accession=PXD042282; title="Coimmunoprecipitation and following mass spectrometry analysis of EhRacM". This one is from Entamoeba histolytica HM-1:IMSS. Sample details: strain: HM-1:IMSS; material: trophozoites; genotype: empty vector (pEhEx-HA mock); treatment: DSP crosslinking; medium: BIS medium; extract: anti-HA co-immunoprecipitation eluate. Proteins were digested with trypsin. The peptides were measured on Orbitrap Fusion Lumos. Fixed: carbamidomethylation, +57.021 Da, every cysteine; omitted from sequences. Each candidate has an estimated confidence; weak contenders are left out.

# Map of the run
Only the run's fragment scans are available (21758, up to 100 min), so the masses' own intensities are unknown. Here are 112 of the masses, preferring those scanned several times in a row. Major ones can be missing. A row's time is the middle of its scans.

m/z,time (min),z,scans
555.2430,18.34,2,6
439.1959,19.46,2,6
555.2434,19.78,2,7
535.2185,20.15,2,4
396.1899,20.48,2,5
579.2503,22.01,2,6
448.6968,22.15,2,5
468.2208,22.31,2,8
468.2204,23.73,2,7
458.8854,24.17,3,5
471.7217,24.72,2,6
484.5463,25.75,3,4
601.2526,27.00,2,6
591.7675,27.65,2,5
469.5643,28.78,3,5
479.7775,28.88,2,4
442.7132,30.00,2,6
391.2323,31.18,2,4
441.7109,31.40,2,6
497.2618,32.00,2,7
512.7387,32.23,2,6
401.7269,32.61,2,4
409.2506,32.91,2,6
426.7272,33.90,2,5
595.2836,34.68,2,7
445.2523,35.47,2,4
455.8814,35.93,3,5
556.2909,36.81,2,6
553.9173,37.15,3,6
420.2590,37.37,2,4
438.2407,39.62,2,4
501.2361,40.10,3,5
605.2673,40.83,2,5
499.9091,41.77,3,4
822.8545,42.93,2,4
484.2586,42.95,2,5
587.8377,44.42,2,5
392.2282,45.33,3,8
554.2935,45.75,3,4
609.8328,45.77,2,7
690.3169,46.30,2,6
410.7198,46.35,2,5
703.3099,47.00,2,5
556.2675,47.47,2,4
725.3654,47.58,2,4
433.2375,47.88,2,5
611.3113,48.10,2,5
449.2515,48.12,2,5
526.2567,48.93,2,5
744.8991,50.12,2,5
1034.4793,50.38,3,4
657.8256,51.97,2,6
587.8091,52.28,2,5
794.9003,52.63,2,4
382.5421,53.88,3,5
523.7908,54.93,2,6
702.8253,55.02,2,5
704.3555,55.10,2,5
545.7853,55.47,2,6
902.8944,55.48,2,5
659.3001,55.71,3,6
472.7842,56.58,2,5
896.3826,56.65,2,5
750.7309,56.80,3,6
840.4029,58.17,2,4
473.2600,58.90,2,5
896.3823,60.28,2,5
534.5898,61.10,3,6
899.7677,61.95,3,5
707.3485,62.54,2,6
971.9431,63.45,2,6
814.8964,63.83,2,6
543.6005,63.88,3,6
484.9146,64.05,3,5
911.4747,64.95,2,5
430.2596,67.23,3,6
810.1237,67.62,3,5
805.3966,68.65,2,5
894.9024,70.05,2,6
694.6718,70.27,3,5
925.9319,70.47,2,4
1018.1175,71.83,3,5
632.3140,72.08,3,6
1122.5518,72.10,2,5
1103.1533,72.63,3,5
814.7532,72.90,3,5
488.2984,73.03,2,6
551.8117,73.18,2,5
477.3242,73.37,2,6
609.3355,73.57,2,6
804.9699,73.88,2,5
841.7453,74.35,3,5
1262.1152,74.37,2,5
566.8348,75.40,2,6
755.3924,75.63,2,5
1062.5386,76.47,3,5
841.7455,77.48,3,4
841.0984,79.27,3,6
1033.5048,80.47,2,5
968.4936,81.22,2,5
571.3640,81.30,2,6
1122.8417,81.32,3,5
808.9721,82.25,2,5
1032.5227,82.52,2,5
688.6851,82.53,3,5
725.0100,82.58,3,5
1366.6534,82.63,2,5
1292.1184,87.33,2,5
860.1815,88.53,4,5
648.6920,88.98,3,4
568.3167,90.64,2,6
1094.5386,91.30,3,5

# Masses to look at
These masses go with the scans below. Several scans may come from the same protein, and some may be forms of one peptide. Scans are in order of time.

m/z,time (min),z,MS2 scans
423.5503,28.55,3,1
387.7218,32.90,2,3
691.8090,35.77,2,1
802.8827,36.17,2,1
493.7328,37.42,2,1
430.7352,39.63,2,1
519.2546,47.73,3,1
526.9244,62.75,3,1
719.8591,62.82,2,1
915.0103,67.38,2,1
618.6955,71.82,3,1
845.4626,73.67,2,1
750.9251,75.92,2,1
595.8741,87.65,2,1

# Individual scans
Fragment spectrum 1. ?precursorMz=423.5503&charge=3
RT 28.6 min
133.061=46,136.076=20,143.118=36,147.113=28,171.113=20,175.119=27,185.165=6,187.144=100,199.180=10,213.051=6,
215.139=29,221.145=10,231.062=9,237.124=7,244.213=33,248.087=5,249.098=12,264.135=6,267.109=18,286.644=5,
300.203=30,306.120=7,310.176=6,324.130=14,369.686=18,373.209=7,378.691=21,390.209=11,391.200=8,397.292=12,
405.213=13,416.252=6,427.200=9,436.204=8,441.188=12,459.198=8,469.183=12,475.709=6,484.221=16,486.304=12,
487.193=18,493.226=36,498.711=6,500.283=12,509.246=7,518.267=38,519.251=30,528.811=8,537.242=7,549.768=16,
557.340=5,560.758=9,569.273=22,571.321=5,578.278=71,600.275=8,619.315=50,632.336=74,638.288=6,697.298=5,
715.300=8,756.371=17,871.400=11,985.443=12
Peptide: LGINDHTGANTR - near certain, 99%
Fragment matches: 175.12 y1 +R, 390.21 y3 +NT, 518.27 y5 +GA, 619.32 y6 +T, 756.37 y7 +H, 378.69 y7^2, 871.40 y8 +D, 436.20 y8^2, 985.44 y9 +N, 493.23 y9^2, 549.77 y10^2 +I, 578.28 y11^2 +G, 171.11 b2 +LG, 369.69 y7-H2O^2, 427.20 y8-H2O^2, 484.22 y9-H2O^2, 569.27 y11-H2O^2, 143.12 a2

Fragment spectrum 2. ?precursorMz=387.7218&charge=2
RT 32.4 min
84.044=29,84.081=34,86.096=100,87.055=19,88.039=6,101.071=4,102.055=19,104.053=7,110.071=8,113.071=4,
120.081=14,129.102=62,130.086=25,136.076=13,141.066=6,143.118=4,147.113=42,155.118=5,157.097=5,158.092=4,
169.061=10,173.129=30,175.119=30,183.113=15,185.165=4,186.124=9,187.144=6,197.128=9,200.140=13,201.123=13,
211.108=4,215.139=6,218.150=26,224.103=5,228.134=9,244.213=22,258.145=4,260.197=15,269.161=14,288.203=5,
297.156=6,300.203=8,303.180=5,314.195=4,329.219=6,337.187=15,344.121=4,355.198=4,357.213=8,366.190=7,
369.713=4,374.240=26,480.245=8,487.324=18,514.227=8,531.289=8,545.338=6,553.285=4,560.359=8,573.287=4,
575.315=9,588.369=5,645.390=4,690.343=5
Peptide: EGTLNIK - near certain, 98%
Fragment matches: 147.11 y1 +K, 260.20 y2 +I, 374.24 y3 +N, 487.32 y4 +L, 588.37 y5 +T, 645.39 y6 +G, 129.10 y1-H2O, 130.09 y1-NH3, 357.21 y3-NH3, 314.20 y6-H2O^2, 169.06 b2-H2O, 102.06 a1, 84.04 Imm-E-H2O, 84.08 Imm-K-NH3, 86.10 Imm-L/I, 87.06 Imm-N

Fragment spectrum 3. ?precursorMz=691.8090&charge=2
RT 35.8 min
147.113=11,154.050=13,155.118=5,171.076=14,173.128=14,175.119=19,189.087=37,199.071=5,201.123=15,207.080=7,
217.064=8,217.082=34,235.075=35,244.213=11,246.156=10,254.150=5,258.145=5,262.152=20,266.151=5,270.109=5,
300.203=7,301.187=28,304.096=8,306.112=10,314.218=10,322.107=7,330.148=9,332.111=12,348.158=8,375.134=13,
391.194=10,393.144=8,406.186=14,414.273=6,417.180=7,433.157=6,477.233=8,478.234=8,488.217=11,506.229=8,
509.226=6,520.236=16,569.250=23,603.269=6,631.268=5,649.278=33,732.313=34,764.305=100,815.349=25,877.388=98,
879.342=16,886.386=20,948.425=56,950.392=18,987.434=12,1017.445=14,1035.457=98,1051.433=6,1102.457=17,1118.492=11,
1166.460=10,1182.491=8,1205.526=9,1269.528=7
Peptide: LSM(ox)SAIDEEESR - near certain, 99%
Fragment matches: 175.12 y1 +R, 262.15 y2 +S, 391.19 y3 +E, 520.24 y4 +E, 649.28 y5 +E, 764.31 y6 +D, 877.39 y7 +I, 948.43 y8 +A, 1035.46 y9 +S, 1182.49 y10 +M(ox), 1269.53 y11 +S, 201.12 b2 +LS, 348.16 b3 +M(ox), 506.23 b5 +SA, 631.27 y5-H2O, 1017.45 y9-H2O, 509.23 y9-H2O^2, 1118.49 y10-CH4SO, 1205.53 y11-CH4SO, 330.15 b3-H2O, 417.18 b4-H2O, 488.22 b5-H2O, 173.13 a2, 478.23 a5, 189.09 int ES-CO, 199.07 int ES-H2O, 207.08 int SM(ox)-CO, 217.06 int SM(ox)-H2O, 217.08 int ES, 235.08 int SM(ox), 304.10 int SM(ox)S-H2O, 306.11 int M(ox)SA, 322.11 int SM(ox)S, 393.14 int SM(ox)SA

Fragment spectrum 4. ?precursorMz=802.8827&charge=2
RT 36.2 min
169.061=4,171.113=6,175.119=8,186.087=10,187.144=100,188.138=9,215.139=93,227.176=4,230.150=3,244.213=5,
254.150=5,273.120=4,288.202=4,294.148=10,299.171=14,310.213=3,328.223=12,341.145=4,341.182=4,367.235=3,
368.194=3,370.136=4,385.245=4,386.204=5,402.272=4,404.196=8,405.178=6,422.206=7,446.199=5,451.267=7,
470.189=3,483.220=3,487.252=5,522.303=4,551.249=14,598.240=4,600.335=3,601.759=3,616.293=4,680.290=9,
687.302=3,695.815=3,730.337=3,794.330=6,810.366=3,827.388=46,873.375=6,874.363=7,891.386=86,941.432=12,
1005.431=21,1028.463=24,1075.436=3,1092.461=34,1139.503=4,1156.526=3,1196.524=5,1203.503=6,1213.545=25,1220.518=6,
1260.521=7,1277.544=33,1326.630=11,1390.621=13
Peptide: TLLGQSNPNEEQM(ox)K - near certain, 99%
Fragment matches: 294.15 y2 +M(ox)K, 422.21 y3 +Q, 551.25 y4 +E, 680.29 y5 +E, 794.33 y6 +N, 891.39 y7 +P, 446.20 y7^2, 1005.43 y8 +N, 1092.46 y9 +S, 1220.52 y10 +Q, 1277.54 y11 +G, 1390.62 y12 +L, 695.82 y12^2, 215.14 b2 +TL, 328.22 b3 +L, 385.25 b4 +G, 600.34 b6 +QS, 230.15 y2-CH4SO, 404.20 y3-H2O, 405.18 y3-NH3, 487.25 y4-CH4SO, 616.29 y5-CH4SO, 730.34 y6-CH4SO, 827.39 y7-CH4SO, 873.38 y7-H2O, 874.36 y7-NH3, 941.43 y8-CH4SO, 1028.46 y9-CH4SO, 1075.44 y9-NH3, 1156.53 y10-CH4SO, 1203.50 y10-NH3, 601.76 y10-H2O^2, 1213.55 y11-CH4SO, 1260.52 y11-NH3, 1326.63 y12-CH4SO, 687.30 y12-NH3^2, 310.21 b3-H2O, 367.24 b4-H2O, 187.14 a2, 171.11 int LG, 186.09 int GQ, 227.18 int LL, 273.12 int GQS, 299.17 int LGQ, 341.15 int PNE, 386.20 int LGQS, 470.19 int PNEE

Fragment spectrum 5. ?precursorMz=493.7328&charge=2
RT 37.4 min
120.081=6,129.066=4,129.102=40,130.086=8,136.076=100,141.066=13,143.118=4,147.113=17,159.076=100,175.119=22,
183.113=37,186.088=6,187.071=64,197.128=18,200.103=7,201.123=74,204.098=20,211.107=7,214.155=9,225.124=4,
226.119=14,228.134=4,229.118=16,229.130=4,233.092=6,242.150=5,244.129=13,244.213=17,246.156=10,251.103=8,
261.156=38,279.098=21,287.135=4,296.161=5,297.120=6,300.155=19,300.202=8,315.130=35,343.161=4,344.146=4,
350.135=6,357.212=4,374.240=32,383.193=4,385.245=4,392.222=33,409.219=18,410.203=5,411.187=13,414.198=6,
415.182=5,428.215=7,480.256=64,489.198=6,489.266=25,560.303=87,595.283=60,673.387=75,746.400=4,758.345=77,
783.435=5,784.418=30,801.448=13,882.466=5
Peptide: EVYDAYAR - near certain, 99%
Fragment matches: 175.12 y1 +R, 246.16 y2 +A, 409.22 y3 +Y, 480.26 y4 +A, 595.28 y5 +D, 758.35 y6 +Y, 229.12 b2 +EV, 229.13 y2-NH3, 211.11 b2-H2O, 489.20 b4-H2O, 201.12 a2, 350.14 int YDA, 136.08 Imm-Y

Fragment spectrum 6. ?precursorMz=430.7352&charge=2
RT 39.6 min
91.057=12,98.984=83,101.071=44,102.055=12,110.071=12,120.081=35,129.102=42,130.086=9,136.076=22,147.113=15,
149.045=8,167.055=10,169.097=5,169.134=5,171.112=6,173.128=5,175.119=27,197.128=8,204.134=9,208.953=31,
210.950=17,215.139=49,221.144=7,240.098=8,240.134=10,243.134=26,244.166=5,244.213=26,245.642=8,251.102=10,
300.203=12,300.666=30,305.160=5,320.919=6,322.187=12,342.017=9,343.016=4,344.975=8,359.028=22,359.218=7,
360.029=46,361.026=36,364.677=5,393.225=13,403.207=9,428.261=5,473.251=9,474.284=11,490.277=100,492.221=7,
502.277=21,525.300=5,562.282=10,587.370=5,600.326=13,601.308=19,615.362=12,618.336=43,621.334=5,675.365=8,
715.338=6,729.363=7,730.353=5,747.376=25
Peptide: LEQPAFR - near certain, 99%
Fragment matches: 175.12 y1 +R, 322.19 y2 +F, 393.23 y3 +A, 490.28 y4 +P, 245.64 y4^2, 618.34 y5 +Q, 747.38 y6 +E, 243.13 b2 +LE, 305.16 y2-NH3, 473.25 y4-NH3, 601.31 y5-NH3, 729.36 y6-H2O, 730.35 y6-NH3, 215.14 a2, 101.07 Imm-Q, 102.06 Imm-E, 120.08 Imm-F

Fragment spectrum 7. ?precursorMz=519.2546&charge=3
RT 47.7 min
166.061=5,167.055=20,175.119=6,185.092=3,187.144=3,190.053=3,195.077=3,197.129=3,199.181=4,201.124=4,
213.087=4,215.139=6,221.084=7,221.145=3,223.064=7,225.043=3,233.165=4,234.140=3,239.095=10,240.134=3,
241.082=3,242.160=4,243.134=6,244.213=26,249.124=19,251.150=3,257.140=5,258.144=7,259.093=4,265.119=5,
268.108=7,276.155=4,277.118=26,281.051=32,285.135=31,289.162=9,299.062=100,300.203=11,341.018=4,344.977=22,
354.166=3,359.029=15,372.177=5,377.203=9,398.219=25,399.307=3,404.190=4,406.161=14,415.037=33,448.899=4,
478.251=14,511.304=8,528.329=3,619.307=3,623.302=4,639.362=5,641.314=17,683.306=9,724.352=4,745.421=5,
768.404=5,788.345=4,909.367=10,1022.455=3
Peptide: FHIIQEM(ox)YTTEK - near certain, 99%
Fragment matches: 276.16 y2 +EK, 377.20 y3 +T, 478.25 y4 +T, 641.31 y5 +Y, 788.35 y6 +M(ox), 285.14 b2 +FH, 398.22 b3 +I, 511.30 b4 +I, 639.36 b5 +Q, 768.40 b6 +E, 258.14 y2-H2O, 623.30 y5-H2O, 724.35 y6-CH4SO, 257.14 a2

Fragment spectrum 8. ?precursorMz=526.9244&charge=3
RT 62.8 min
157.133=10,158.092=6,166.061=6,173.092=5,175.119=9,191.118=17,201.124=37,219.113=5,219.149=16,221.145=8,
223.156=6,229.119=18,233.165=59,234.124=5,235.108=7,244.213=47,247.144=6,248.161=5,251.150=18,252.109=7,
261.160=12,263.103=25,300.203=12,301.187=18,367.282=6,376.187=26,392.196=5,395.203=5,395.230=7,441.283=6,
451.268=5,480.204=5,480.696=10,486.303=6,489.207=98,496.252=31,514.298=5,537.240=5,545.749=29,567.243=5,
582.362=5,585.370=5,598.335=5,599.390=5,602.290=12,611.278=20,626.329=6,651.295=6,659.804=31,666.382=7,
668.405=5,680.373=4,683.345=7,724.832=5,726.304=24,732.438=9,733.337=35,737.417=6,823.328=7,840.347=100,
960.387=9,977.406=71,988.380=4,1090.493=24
Peptide: IFDILHNDDTYGR - near certain, 99%
Fragment matches: 175.12 y1 +R, 395.20 y3 +YG, 496.25 y4 +T, 611.28 y5 +D, 726.30 y6 +D, 840.35 y7 +N, 977.41 y8 +H, 489.21 y8^2, 1090.49 y9 +L, 545.75 y9^2, 602.29 y10^2 +I, 659.80 y11^2 +D, 733.34 y12^2 +F, 261.16 b2 +IF, 376.19 b3 +D, 158.09 y1-NH3, 823.33 y7-NH3, 960.39 y8-NH3, 480.20 y8-H2O^2, 480.70 y8-NH3^2, 537.24 y9-NH3^2, 651.30 y11-NH3^2, 724.83 y12-NH3^2, 233.17 a2, 201.12 int DI-CO, 223.16 int LH-CO, 229.12 int DI, 235.11 int FD-CO, 251.15 int LH, 252.11 int HN, 263.10 int FD

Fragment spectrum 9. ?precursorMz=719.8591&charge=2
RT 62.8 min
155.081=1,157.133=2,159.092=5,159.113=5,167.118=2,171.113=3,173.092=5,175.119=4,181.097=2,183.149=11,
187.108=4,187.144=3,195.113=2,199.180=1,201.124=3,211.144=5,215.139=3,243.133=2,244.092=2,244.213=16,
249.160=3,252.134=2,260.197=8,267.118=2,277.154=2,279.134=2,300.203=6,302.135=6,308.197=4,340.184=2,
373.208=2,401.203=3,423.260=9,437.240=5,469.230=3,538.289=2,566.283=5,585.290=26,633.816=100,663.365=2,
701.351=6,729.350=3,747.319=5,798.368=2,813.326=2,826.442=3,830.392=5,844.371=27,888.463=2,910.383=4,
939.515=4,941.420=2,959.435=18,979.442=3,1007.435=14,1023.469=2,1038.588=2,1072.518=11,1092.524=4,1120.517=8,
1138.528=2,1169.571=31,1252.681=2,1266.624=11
Peptide: ATPPIEEYDYLK - near certain, 99%
Fragment matches: 260.20 y2 +LK, 423.26 y3 +Y, 538.29 y4 +D, 701.35 y5 +Y, 830.39 y6 +E, 959.44 y7 +E, 1072.52 y8 +I, 1169.57 y9 +P, 585.29 y9^2, 1266.62 y10 +P, 633.82 y10^2, 173.09 b2 +AT, 941.42 y7-H2O, 155.08 b2-H2O, 252.13 b3-H2O, 167.12 int PP-CO, 183.15 int PI-CO, 195.11 int PP, 211.14 int PI, 215.14 int IE-CO, 243.13 int IE, 249.16 int YL-CO, 277.15 int YL, 308.20 int PPI, 340.18 int PIE, 437.24 int PPIE, 469.23 int PIEE, 566.28 int PPIEE, 729.35 int PPIEEY, 747.32 int PIEEYD

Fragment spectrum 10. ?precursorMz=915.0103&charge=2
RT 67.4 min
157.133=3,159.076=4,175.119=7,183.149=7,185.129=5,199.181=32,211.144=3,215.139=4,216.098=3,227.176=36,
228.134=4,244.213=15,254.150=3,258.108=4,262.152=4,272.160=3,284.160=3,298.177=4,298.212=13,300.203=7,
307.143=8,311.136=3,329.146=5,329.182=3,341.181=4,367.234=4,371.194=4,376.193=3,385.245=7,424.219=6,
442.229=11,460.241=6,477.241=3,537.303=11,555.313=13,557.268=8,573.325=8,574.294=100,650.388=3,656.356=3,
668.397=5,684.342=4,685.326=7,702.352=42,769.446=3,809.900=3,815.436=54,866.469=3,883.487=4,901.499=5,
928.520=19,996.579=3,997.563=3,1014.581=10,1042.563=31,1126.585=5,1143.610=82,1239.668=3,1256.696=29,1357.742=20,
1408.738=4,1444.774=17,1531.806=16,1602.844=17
Peptide: ILASSTITNIIQPTNSR - near certain, 99%
Fragment matches: 175.12 y1 +R, 262.15 y2 +S, 376.19 y3 +N, 477.24 y4 +T, 574.29 y5 +P, 702.35 y6 +Q, 815.44 y7 +I, 928.52 y8 +I, 1042.56 y9 +N, 1143.61 y10 +T, 1256.70 y11 +I, 1357.74 y12 +T, 1444.77 y13 +S, 1531.81 y14 +S, 1602.84 y15 +A, 227.18 b2 +IL, 298.21 b3 +A, 385.25 b4 +S, 573.33 b6 +ST, 901.50 b9 +ITN, 1014.58 b10 +I, 557.27 y5-NH3, 684.34 y6-H2O, 685.33 y6-NH3, 1126.59 y10-NH3, 1239.67 y11-NH3, 367.23 b4-H2O, 555.31 b6-H2O, 668.40 b7-H2O, 769.45 b8-H2O, 883.49 b9-H2O, 996.58 b10-H2O, 997.56 b10-NH3, 199.18 a2, 157.13 int LA-CO, 159.08 int AS, 185.13 int LA, 215.14 int TI, 216.10 int TN, 228.13 int NI, 254.15 int LAS-H2O, 272.16 int LAS, 329.18 int ITN

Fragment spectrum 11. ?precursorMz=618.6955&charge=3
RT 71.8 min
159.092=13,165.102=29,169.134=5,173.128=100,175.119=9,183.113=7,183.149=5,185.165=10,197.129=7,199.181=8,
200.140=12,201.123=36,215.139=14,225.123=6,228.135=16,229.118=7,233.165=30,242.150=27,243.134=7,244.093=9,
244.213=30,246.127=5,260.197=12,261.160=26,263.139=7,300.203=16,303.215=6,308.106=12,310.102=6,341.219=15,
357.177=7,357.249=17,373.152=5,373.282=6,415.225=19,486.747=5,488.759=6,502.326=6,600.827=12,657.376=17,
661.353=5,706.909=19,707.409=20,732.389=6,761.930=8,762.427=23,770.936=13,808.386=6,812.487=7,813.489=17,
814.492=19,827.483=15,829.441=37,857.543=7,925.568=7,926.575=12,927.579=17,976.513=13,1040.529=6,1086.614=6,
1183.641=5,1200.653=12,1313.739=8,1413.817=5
Peptide: SIIQVLNNDKNIELLK - near certain, 99%
Fragment matches: 260.20 y2 +LK, 373.28 y3 +L, 502.33 y4 +E, 857.54 y7 +KNI, 1086.61 y9 +ND, 1200.65 y10 +N, 600.83 y10^2, 1313.74 y11 +L, 657.38 y11^2, 706.91 y12^2 +V, 770.94 y13^2 +Q, 827.48 y14^2 +I, 201.12 b2 +SI, 1183.64 y10-NH3, 761.93 y13-H2O^2, 762.43 y13-NH3^2, 183.11 b2-H2O, 732.39 b13-H2O^2, 173.13 a2, 341.22 int IQV, 357.18 int NIE, 707.41 y12^2 iso1

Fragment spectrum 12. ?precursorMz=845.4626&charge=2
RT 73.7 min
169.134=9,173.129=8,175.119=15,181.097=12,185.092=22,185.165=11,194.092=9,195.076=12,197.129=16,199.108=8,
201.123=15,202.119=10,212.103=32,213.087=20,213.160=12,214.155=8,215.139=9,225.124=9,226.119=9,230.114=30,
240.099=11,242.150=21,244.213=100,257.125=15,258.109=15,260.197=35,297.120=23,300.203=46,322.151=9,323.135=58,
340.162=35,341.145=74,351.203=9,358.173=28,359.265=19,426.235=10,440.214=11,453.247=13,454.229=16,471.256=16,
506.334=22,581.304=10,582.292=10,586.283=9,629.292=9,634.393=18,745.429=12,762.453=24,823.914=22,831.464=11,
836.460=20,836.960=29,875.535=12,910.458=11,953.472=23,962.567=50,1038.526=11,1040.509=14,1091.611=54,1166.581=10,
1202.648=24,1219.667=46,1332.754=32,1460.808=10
Peptide: QTQLQESIQQFVIK - near certain, 99%
Fragment matches: 260.20 y2 +IK, 359.27 y3 +V, 506.33 y4 +F, 634.39 y5 +Q, 762.45 y6 +Q, 875.54 y7 +I, 962.57 y8 +S, 1091.61 y9 +E, 1219.67 y10 +Q, 1332.75 y11 +L, 1460.81 y12 +Q, 230.11 b2 +QT, 358.17 b3 +Q, 471.26 b4 +L, 745.43 y6-NH3, 1202.65 y10-NH3, 212.10 b2-H2O, 213.09 b2-NH3, 340.16 b3-H2O, 341.15 b3-NH3, 453.25 b4-H2O, 454.23 b4-NH3, 581.30 b5-H2O, 582.29 b5-NH3, 910.46 b8-H2O, 1038.53 b9-H2O, 1166.58 b10-H2O, 202.12 a2, 836.46 prec-H2O^2, 173.13 int SI-CO, 185.17 int VI-CO, 201.12 int SI, 213.16 int VI, 214.16 int QL-CO, 240.10 int QE-H2O, 242.15 int QL, 257.13 int QQ, 258.11 int QE, 836.96 prec-H2O^2 iso1

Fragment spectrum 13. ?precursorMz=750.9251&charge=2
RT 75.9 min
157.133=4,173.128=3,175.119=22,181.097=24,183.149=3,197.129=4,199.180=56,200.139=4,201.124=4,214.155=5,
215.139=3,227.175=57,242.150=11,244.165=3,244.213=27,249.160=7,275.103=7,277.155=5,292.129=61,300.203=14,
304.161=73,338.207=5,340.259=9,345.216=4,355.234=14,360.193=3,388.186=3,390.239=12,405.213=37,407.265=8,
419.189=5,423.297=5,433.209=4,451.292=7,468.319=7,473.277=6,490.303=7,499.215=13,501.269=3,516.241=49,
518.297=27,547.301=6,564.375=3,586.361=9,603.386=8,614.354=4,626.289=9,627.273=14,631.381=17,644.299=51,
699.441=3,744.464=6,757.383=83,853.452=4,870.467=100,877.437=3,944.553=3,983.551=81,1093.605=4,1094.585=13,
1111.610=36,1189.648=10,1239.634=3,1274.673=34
Peptide: LLYQLLIQPDER - near certain, 99%
Fragment matches: 175.12 y1 +R, 304.16 y2 +E, 419.19 y3 +D, 516.24 y4 +P, 644.30 y5 +Q, 757.38 y6 +I, 870.47 y7 +L, 983.55 y8 +L, 1111.61 y9 +Q, 1274.67 y10 +Y, 227.18 b2 +LL, 390.24 b3 +Y, 518.30 b4 +Q, 631.38 b5 +L, 744.46 b6 +L, 499.22 y4-NH3, 626.29 y5-H2O, 627.27 y5-NH3, 1093.61 y9-H2O, 1094.59 y9-NH3, 547.30 y9-H2O^2, 501.27 b4-NH3, 614.35 b5-NH3, 199.18 a2, 490.30 a4, 603.39 a5, 214.16 int QL-CO, 242.15 int QL, 249.16 int LY-CO, 277.16 int LY, 292.13 int YQ, 340.26 int LLI, 355.23 int QLL, 405.21 int LYQ, 468.32 int QLLI

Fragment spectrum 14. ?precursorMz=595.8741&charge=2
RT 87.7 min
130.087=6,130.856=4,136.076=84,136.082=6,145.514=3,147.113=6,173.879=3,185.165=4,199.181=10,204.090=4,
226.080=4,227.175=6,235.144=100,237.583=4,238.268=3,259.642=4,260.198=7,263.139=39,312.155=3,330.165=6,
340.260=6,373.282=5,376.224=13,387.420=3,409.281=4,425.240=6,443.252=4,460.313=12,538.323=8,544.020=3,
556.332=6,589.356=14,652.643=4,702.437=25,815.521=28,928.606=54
Peptide: YVLLLESLLK - near certain, 99%
Fragment matches: 147.11 y1 +K, 260.20 y2 +L, 373.28 y3 +L, 460.31 y4 +S, 589.36 y5 +E, 702.44 y6 +L, 815.52 y7 +L, 928.61 y8 +L, 263.14 b2 +YV, 376.22 b3 +L, 130.09 y1-NH3, 235.14 a2, 199.18 int LL-CO, 227.18 int LL, 312.16 int LES-H2O, 330.17 int LES, 340.26 int LLL, 443.25 int LLES, 136.08 Imm-Y

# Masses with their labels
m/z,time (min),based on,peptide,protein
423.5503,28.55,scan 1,LGINDHTGANTR,"Rho guanine nucleotide exchange factor, putative (C4M8C8)"
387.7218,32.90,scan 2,EGTLNIK,"Rho guanine nucleotide exchange factor, putative (C4M8C8)"
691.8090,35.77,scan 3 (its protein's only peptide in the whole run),LSM(ox)SAIDEEESR,ER membrane protein complex subunit 7 beta-sandwich domain-containing protein (C4LZL1) (rests on one peptide)
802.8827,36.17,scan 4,TLLGQSNPNEEQM(ox)K,"Rho guanine nucleotide exchange factor, putative (C4M8C8)"
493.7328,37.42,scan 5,EVYDAYAR,"Rho guanine nucleotide exchange factor, putative (C4M8C8)"
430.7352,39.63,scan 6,LEQPAFR,"Rho guanine nucleotide exchange factor, putative (C4M8C8)"
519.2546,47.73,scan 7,FHIIQEM(ox)YTTEK,"Rho guanine nucleotide exchange factor, putative (C4M8C8)"
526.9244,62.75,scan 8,IFDILHNDDTYGR,"Rho guanine nucleotide exchange factor, putative (C4M8C8)"
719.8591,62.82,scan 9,ATPPIEEYDYLK,"Rho guanine nucleotide exchange factor, putative (C4M8C8)"
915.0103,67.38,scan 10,ILASSTITNIIQPTNSR,"Rho guanine nucleotide exchange factor, putative (C4M8C8)"
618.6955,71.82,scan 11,SIIQVLNNDKNIELLK,"Rho guanine nucleotide exchange factor, putative (C4M8C8)"
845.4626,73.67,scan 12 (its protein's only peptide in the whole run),QTQLQESIQQFVIK,Leucine-rich repeat containing protein (C4LW23) (rests on one peptide)
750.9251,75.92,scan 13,LLYQLLIQPDER,"Rho guanine nucleotide exchange factor, putative (C4M8C8)"
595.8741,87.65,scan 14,YVLLLESLLK,"Rho guanine nucleotide exchange factor, putative (C4M8C8)"

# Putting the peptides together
- Scans 1, 2, 4, 5, 6, 7, 8, 9, 10, 11, 13 and 14: 12 peptides of Rho guanine nucleotide exchange factor, putative (EHI_039480, C4M8C8). These scans cover residues 24-36, 45-51, 164-180, 212-223, 392-407, 457-468, 502-515, 528-539, 612-619, 667-688 and 735-741 of its 835 residues.